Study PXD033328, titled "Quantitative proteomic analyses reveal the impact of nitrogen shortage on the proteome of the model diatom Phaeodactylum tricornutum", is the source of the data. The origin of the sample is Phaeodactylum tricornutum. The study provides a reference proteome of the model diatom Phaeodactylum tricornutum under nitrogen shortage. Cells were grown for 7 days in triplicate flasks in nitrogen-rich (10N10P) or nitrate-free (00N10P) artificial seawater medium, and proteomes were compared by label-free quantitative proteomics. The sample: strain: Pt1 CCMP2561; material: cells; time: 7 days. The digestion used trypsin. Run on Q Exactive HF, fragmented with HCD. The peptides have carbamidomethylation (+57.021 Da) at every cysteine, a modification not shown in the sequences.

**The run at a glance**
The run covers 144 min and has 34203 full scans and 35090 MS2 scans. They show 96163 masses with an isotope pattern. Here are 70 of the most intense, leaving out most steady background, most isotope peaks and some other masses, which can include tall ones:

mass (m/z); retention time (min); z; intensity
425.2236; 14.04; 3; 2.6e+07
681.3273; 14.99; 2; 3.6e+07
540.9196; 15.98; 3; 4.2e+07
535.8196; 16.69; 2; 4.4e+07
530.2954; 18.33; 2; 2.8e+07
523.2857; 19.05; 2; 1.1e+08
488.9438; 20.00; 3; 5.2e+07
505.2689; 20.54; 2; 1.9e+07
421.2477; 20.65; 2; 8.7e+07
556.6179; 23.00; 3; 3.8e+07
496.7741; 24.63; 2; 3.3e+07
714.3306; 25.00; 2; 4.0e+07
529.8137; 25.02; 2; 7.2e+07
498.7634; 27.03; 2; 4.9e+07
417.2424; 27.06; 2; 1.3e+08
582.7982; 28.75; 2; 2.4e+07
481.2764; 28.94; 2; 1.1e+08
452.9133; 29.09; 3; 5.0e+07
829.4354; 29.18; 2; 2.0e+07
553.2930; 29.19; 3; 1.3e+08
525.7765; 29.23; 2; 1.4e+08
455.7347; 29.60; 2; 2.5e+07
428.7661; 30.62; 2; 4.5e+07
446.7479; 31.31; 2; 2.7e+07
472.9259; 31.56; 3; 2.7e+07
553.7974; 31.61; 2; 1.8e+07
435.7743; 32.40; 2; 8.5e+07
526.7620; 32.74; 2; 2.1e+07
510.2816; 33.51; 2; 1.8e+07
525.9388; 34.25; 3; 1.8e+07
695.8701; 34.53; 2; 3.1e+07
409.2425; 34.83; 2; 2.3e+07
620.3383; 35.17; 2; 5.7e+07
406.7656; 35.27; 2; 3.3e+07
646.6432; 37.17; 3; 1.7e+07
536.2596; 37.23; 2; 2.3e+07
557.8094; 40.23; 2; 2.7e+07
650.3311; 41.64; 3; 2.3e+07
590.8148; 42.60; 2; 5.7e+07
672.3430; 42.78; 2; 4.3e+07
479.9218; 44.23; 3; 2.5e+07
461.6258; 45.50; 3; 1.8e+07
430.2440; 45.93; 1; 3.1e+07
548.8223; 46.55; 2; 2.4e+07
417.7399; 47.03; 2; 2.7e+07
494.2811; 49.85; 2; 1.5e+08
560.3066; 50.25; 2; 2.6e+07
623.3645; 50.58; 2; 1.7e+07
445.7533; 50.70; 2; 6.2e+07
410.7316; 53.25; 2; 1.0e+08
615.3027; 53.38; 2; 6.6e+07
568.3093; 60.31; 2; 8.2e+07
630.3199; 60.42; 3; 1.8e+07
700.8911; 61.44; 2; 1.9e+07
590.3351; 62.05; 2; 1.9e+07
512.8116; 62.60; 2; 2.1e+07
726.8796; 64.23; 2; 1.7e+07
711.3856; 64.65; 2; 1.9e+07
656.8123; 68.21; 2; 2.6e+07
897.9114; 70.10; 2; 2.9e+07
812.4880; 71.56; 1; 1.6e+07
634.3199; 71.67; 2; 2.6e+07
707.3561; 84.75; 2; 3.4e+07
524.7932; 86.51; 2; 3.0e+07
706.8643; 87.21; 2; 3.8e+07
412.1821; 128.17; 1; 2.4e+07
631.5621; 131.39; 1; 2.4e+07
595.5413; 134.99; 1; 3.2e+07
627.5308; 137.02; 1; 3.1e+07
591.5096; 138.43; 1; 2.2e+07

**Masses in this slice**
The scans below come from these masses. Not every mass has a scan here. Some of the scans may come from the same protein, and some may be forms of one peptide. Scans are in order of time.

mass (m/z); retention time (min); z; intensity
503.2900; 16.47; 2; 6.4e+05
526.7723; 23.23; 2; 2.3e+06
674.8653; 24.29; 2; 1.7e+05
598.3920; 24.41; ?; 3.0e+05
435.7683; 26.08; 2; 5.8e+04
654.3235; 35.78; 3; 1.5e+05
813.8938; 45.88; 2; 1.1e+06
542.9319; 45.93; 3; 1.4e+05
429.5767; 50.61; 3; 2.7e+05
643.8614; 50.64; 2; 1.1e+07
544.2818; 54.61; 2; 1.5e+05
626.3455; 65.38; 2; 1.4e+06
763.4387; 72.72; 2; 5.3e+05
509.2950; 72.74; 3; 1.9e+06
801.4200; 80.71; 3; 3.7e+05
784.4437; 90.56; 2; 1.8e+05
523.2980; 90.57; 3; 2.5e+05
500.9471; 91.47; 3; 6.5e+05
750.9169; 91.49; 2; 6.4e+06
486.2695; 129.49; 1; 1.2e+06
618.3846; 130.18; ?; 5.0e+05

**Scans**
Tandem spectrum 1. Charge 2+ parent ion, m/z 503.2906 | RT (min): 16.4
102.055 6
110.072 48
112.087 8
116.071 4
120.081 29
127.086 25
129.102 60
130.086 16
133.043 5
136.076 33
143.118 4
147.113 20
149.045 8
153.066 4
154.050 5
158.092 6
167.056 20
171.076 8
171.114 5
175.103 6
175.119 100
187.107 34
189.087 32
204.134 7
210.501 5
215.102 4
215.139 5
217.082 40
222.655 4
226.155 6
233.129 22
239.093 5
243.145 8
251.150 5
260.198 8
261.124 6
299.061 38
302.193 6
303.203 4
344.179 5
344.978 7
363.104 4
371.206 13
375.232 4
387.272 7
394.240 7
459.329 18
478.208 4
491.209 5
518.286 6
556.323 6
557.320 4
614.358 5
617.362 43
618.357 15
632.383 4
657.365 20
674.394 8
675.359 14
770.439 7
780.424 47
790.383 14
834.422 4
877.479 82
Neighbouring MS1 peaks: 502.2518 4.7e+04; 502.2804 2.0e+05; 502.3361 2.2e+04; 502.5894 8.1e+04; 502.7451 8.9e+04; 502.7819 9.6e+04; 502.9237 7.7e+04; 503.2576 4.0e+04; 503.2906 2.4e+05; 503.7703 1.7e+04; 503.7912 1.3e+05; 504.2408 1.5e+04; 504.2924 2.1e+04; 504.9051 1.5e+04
Sequences that fit:
#1 KPYTEIVR, probability 98%
From: ATP synthase subunit alpha, chloroplastic (atpA, A0T0F1)
Fragment ions: [(175.119, "y1"), (387.272, "y3"), (617.362, "y5"), (780.424, "y6"), (877.479, "y7"), (226.155, "b2"), (158.092, "y1-NH3"), (371.206, "b3-H2O"), (344.179, "internal TEI"), (102.055, "imm(E)"), (112.087, "imm(R-NH3)"), (136.076, "imm(Y)")]

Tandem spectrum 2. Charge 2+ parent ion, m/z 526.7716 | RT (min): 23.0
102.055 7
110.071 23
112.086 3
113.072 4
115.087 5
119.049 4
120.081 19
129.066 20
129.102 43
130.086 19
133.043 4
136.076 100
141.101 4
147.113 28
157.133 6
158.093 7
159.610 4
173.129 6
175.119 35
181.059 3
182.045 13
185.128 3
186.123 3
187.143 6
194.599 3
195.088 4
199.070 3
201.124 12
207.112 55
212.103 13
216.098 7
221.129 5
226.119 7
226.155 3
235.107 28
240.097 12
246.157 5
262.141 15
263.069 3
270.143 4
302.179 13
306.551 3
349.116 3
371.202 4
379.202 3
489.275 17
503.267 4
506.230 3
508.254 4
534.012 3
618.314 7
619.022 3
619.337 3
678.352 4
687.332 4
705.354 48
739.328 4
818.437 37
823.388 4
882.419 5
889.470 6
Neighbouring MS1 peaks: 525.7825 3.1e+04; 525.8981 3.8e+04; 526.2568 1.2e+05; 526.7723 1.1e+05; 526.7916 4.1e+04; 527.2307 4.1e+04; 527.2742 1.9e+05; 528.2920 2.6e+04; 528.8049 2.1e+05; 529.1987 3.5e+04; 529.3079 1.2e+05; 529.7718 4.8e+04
Sequences that fit:
#1 YALSETNVR, probability 99%
From: Ketoreductase domain-containing protein (PHATR_46707, B5Y3J1)
Fragment ions: [(175.119, "y1"), (489.275, "y4"), (618.314, "y5"), (705.354, "y6"), (818.437, "y7"), (889.470, "y8"), (235.107, "b2"), (158.093, "y1-NH3"), (371.202, "y3-NH3"), (687.332, "y6-H2O"), (207.112, "a2"), (157.133, "internal AL-CO"), (173.129, "internal LS-CO"), (185.128, "internal AL"), (201.124, "internal LS"), (216.098, "internal TN"), (102.055, "imm(E)"), (112.086, "imm(R-NH3)"), (136.076, "imm(Y)")]

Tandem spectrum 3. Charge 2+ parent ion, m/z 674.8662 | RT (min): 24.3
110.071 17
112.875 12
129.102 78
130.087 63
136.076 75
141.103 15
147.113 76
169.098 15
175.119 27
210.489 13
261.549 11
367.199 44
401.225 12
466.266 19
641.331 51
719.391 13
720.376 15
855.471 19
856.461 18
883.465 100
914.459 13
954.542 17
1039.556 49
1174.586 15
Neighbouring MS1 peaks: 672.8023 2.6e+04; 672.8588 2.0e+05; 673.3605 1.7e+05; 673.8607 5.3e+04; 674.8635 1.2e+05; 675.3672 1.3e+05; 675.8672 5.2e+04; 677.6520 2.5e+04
Sequences that fit:
#1 RVQAGEIEVGYK, probability 90%
From: Ketoreductase domain-containing protein (PHATR_46707, B5Y3J1)
Fragment ions: [(147.113, "y1"), (367.199, "y3"), (466.266, "y4"), (641.331, "b6"), (883.465, "b8"), (1039.556, "b10"), (129.102, "y1-H2O"), (130.087, "y1-NH3"), (855.471, "a8"), (136.076, "imm(Y)")]

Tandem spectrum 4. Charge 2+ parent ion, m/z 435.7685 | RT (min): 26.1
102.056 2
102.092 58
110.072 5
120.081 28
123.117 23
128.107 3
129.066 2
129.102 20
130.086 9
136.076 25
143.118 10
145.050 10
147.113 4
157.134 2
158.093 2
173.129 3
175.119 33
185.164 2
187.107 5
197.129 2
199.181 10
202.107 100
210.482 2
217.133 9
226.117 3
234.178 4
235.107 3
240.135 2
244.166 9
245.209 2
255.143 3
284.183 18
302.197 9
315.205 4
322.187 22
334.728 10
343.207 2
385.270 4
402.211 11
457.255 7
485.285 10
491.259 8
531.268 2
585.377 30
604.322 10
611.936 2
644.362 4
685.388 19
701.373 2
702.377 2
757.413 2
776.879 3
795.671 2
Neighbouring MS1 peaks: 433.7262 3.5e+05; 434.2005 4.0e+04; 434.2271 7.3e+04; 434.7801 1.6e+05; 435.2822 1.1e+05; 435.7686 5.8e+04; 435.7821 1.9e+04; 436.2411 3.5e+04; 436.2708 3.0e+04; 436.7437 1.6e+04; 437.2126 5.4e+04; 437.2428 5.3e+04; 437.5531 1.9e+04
Sequences that fit: no reliable match

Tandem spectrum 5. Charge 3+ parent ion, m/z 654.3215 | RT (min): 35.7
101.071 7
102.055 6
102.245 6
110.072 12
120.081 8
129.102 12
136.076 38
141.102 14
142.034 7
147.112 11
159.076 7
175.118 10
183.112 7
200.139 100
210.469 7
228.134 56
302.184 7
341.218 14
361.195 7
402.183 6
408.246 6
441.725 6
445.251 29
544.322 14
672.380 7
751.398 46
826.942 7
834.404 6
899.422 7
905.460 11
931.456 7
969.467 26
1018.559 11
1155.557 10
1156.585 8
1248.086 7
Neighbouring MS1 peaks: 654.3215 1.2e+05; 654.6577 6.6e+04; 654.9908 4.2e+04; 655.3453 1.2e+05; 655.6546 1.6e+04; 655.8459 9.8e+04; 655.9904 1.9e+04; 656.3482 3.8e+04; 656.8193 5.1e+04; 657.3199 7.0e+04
Sequences that fit:
#1 TGVYFHTPEQEQVAQAR, probability 90%
From: peptide-methionine (S)-S-oxide reductase (PTTT1_LOCUS8420, A0A8J9S1A9)
Fragment ions: [(175.118, "y1"), (445.251, "y4"), (544.322, "y5"), (672.380, "y6"), (1155.557, "y10"), (159.076, "b2"), (101.071, "imm(Q)"), (102.055, "imm(E)"), (110.072, "imm(H)"), (120.081, "imm(F)"), (136.076, "imm(Y)")]

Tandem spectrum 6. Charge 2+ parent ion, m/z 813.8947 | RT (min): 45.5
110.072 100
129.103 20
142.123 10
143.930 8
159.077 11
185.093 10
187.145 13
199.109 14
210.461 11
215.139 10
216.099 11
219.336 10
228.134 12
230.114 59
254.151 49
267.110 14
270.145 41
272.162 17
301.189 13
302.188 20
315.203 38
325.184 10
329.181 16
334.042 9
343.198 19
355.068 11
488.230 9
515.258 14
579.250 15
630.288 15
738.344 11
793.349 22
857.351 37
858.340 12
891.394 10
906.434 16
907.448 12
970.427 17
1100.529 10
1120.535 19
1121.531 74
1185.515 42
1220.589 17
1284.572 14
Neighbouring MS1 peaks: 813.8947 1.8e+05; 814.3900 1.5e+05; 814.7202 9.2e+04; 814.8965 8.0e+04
Sequences that fit:
#1 LTGAVSQLYDEM(+15.99)AGR, probability 99%
From: 60S ribosomal protein L18a (PTTT1_LOCUS14136, A0A8J9T2G5)
Fragment ions: [(579.250, "y5"), (857.351, "y7"), (970.427, "y8"), (1185.515, "y10"), (1284.572, "y11"), (215.139, "b2"), (272.162, "b3"), (343.198, "b4"), (515.258, "y5-CH4SO"), (793.349, "y7-CH4SO"), (906.434, "y8-CH4SO"), (1220.589, "y11-CH4SO"), (254.151, "b3-H2O"), (325.184, "b4-H2O"), (187.145, "a2"), (315.203, "a4"), (228.134, "internal GAV"), (230.114, "internal TGA"), (329.181, "internal SQL")]

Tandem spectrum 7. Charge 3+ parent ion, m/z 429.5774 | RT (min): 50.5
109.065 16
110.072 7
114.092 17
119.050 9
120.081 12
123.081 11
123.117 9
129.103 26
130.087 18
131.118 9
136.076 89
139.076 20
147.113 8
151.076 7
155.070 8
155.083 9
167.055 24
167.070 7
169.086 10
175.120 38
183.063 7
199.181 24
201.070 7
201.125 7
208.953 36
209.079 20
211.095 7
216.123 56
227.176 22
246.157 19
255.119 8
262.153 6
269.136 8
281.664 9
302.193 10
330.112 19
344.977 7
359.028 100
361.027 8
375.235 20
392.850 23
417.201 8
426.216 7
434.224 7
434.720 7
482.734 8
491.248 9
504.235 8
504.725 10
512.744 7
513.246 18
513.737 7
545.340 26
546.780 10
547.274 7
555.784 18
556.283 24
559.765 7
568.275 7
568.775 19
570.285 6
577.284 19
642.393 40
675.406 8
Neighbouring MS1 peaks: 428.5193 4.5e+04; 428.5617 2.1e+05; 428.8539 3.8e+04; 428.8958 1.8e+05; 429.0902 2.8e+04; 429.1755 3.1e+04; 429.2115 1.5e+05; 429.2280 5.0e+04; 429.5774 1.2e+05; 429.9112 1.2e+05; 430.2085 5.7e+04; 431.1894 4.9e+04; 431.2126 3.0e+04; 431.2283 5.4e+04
Sequences that fit:
#1 LLEAM(+15.99)APGIISR, probability 99%
From: ATP synthase subunit alpha, chloroplastic (atpA, A0T0F1)
Fragment ions: [(175.120, "y1"), (262.153, "y2"), (375.235, "y3"), (545.340, "y5"), (642.393, "y6"), (227.176, "b2"), (556.283, "b5-H2O"), (199.181, "a2")]

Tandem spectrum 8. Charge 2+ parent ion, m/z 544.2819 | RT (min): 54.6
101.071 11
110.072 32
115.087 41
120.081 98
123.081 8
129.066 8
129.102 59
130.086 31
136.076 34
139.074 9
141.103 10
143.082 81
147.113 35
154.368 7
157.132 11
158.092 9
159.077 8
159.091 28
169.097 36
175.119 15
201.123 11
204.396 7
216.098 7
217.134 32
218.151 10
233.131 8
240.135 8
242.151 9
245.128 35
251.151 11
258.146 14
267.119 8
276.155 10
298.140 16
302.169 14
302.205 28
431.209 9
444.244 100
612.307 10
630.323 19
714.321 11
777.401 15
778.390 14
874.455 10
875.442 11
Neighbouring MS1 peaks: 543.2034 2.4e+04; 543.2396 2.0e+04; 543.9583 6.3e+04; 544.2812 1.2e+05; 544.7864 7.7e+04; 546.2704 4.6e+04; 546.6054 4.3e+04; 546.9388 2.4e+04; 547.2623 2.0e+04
Sequences that fit:
#1 AAAPFWPAEK, probability 99%
From: peptide-methionine (S)-S-oxide reductase (PTTT1_LOCUS8420, A0A8J9S1A9)
Fragment ions: [(147.113, "y1"), (276.155, "y2"), (444.244, "y4"), (630.323, "y5"), (777.401, "y6"), (874.455, "y7"), (143.082, "b2"), (129.102, "y1-H2O"), (130.086, "y1-NH3"), (258.146, "y2-H2O"), (612.307, "y5-H2O"), (115.087, "a2"), (141.103, "internal AP-CO"), (169.097, "internal AP"), (217.134, "internal PF-CO"), (240.135, "internal AAP"), (245.128, "internal PF"), (298.140, "internal PAE"), (431.209, "internal PFW"), (120.081, "imm(F)"), (159.091, "imm(W)")]

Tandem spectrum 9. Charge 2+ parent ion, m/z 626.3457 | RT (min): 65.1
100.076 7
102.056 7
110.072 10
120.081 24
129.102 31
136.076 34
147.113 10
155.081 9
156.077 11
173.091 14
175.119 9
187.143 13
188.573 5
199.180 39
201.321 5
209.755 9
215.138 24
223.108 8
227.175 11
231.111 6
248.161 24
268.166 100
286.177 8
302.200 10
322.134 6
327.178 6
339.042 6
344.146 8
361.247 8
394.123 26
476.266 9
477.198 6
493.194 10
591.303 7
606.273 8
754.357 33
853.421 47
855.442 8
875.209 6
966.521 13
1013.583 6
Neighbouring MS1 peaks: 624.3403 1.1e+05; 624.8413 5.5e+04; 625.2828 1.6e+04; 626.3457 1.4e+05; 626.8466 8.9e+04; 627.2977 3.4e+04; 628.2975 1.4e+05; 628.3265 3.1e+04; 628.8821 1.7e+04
Sequences that fit:
#1 ATLIVYDDLTK, probability 99%
From: ATP synthase subunit alpha, chloroplastic (atpA, A0T0F1)
Fragment ions: [(147.113, "y1"), (248.161, "y2"), (361.247, "y3"), (476.266, "y4"), (591.303, "y5"), (754.357, "y6"), (853.421, "y7"), (966.521, "y8"), (173.091, "b2"), (286.177, "b3"), (129.102, "y1-H2O"), (155.081, "b2-H2O"), (268.166, "b3-H2O"), (187.143, "internal TL-CO"), (199.180, "internal LI-CO"), (215.138, "internal TL"), (227.175, "internal LI"), (344.146, "internal DDL"), (394.123, "internal YDD"), (493.194, "internal VYDD"), (136.076, "imm(Y)")]

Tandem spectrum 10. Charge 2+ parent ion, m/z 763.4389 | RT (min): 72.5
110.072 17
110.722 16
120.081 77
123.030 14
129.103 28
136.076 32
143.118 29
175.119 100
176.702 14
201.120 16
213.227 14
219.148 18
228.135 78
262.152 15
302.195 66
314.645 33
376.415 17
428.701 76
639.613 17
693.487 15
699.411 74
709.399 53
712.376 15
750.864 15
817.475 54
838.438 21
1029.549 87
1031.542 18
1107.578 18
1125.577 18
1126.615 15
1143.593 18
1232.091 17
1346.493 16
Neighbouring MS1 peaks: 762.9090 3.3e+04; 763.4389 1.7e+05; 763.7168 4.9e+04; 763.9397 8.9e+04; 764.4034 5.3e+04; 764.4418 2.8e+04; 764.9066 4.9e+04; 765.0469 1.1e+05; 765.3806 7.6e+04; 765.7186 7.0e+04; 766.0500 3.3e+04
Sequences that fit:
#1 INIRPDEISSIIR, probability 99%
From: ATP synthase subunit alpha, chloroplastic (atpA, A0T0F1)
Fragment ions: [(175.119, "y1"), (817.475, "y7"), (1029.549, "y9"), (228.135, "b2"), (709.399, "b6"), (838.438, "b7"), (1125.577, "b10"), (1107.578, "b10-H2O")]

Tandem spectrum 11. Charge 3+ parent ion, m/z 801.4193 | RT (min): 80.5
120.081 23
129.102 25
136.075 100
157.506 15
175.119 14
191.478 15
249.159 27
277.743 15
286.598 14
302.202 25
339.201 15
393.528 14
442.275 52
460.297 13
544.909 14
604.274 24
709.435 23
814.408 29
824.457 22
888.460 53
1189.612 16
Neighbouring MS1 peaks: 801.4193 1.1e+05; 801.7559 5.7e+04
Sequences that fit:
#1 KSVCEPLQTGITSIDAM(+15.99)IPIGR, probability 90%
From: ATP synthase subunit alpha, chloroplastic (atpA, A0T0F1)
Fragment ions: [(175.119, "y1"), (442.275, "y4"), (888.460, "y8"), (1189.612, "y11"), (604.274, "b5"), (814.408, "b7"), (709.435, "y7-CH4SO"), (824.457, "y8-CH4SO"), (339.201, "internal PLQ")]

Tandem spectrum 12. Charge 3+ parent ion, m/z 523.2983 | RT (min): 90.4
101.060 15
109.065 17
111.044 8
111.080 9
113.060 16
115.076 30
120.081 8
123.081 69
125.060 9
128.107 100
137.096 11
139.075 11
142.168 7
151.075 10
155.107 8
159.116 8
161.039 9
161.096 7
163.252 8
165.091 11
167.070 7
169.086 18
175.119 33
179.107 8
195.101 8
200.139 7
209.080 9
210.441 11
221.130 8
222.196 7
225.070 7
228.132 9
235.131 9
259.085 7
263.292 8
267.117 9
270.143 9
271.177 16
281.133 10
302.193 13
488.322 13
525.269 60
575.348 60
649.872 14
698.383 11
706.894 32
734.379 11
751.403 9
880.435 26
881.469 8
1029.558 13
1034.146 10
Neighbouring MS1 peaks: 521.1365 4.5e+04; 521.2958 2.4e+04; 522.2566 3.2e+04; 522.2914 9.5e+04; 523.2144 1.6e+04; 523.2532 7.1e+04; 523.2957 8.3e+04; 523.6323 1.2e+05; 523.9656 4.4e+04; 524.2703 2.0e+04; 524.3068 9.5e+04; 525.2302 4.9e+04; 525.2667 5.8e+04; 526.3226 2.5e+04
Compared with scan 10, the neutral mass is about 42.01 Da heavier. Shared peaks include scan 10's y1 and y9. Moved by the same mass: scan 10's b2 to 270.143, b6 to 751.403, b7 to 880.435.
Sequences that fit:
#1 (+42.01)-INIRPDEISSIIR, probability 99%
From: ATP synthase subunit alpha, chloroplastic (atpA, A0T0F1)
Fragment ions: [(175.119, "y1"), (488.322, "y4"), (575.348, "y5"), (1029.558, "y9"), (649.872, "y11++"), (706.894, "y12++"), (270.143, "b2"), (751.403, "b6"), (880.435, "b7"), (271.177, "y2-NH3"), (698.383, "y12-NH3++"), (734.379, "b6-NH3"), (128.107, "a1"), (200.139, "internal NI-CO"), (228.132, "internal NI")]

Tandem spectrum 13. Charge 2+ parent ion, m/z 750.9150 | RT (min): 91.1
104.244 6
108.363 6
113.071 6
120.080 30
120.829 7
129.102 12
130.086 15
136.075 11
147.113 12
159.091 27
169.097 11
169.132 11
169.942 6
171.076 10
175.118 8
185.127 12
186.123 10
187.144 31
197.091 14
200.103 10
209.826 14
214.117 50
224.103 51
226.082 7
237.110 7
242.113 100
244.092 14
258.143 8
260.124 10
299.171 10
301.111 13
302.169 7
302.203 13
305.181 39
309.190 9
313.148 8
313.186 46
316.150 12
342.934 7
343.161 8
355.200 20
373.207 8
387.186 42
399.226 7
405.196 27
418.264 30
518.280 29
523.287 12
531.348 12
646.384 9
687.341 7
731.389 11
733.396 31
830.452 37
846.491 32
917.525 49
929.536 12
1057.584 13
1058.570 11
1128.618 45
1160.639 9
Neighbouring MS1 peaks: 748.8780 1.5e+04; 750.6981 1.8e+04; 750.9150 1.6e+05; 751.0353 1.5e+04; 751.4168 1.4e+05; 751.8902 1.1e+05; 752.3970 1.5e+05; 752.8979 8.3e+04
Sequences that fit:
#1 ASTIAQVVNVLEEK, probability 99%
From: ATP synthase subunit alpha, chloroplastic (atpA, A0T0F1)
Fragment ions: [(147.113, "y1"), (405.196, "y3"), (518.280, "y4"), (731.389, "y6"), (830.452, "y7"), (929.536, "y8"), (1057.584, "y9"), (1128.618, "y10"), (260.124, "b3"), (373.207, "b4"), (129.102, "y1-H2O"), (130.086, "y1-NH3"), (258.143, "y2-H2O"), (387.186, "y3-H2O"), (242.113, "b3-H2O"), (355.200, "b4-H2O"), (299.171, "internal AQV"), (302.169, "internal STI"), (313.186, "internal IAQ")]
Looks chimeric with: VNEGWALSDIIGTK (2+, m/z 751.90): b2 214.117, y3 305.181, b3 343.161, y4 418.264, y5 531.348, y8 846.491, y9 917.525

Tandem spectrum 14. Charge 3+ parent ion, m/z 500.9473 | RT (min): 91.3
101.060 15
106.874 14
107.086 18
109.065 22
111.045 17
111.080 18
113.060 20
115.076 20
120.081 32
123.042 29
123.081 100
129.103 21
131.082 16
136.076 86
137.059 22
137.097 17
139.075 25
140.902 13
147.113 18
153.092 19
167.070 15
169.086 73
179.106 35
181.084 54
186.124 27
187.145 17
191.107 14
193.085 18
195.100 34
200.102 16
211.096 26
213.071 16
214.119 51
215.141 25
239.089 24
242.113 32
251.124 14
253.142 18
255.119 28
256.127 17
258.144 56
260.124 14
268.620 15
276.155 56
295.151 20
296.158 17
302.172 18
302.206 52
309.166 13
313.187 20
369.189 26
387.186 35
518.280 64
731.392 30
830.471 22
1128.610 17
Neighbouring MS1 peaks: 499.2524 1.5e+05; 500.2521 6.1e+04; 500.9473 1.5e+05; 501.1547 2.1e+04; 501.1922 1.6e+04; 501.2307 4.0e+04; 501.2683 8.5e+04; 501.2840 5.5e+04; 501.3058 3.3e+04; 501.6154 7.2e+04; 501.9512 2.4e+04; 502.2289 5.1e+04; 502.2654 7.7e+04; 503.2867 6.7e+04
Same neutral mass as scan 13, at another charge and at about the same time. Shared peaks include that scan's b3, y1, y4, y6 and y7.
Sequences that fit:
#1 ASTIAQVVNVLEEK, probability 99%
From: ATP synthase subunit alpha, chloroplastic (atpA, A0T0F1)
Fragment ions: [(147.113, "y1"), (276.155, "y2"), (518.280, "y4"), (731.392, "y6"), (830.471, "y7"), (260.124, "b3"), (129.103, "y1-H2O"), (258.144, "y2-H2O"), (387.186, "y3-H2O"), (242.113, "b3-H2O"), (131.082, "a2"), (302.172, "internal STI"), (313.187, "internal IAQ")]

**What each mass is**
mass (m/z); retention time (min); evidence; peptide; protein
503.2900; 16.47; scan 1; KPYTEIVR; atpA
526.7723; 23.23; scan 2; YALSETNVR; Ketoreductase domain-containing protein (B5Y3J1)
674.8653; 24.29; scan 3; RVQAGEIEVGYK; Ketoreductase domain-containing protein (B5Y3J1)
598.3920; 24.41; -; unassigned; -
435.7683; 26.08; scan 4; unassigned; -
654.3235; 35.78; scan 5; TGVYFHTPEQEQVAQAR; peptide-methionine (S)-S-oxide reductase (A0A8J9S1A9)
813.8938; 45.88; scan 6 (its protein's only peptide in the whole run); LTGAVSQLYDEM(+15.99)AGR; 60S ribosomal protein L18a (A0A8J9T2G5) (rests on one peptide)
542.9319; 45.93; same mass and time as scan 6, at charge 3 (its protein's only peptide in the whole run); LTGAVSQLYDEM(+15.99)AGR; 60S ribosomal protein L18a (A0A8J9T2G5) (rests on one peptide)
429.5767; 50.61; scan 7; LLEAM(+15.99)APGIISR; atpA
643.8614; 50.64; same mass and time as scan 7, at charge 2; LLEAM(+15.99)APGIISR; atpA
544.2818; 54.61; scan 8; AAAPFWPAEK; peptide-methionine (S)-S-oxide reductase (A0A8J9S1A9)
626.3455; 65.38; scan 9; ATLIVYDDLTK; atpA
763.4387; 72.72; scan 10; INIRPDEISSIIR; atpA
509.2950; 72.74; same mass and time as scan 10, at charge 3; INIRPDEISSIIR; atpA
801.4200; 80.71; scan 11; KSVCEPLQTGITSIDAM(+15.99)IPIGR; atpA
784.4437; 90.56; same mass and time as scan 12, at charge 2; (+42.01)-INIRPDEISSIIR; atpA
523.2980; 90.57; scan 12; (+42.01)-INIRPDEISSIIR; atpA
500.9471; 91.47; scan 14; ASTIAQVVNVLEEK; atpA
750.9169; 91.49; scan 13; ASTIAQVVNVLEEK; atpA
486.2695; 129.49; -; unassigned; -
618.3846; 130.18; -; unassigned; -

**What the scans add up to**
- Scans 1, 7, 9, 10, 11, 12, 13 and 14: 6 peptides of ATP synthase subunit alpha, chloroplastic (atpA, A0T0F1). These scans cover residues 2-14, 129-162, 203-216, 256-266 and 470-477 of its 505 residues.
- Scans 2 and 3: 2 peptides of Ketoreductase domain-containing protein (PHATR_46707, B5Y3J1). These scans cover residues 176-184 and 217-228 of its 260 residues.
- Scans 5 and 8: 2 peptides of peptide-methionine (S)-S-oxide reductase (PTTT1_LOCUS8420, A0A8J9S1A9). These scans cover residues 97-113 and 131-140 of its 170 residues.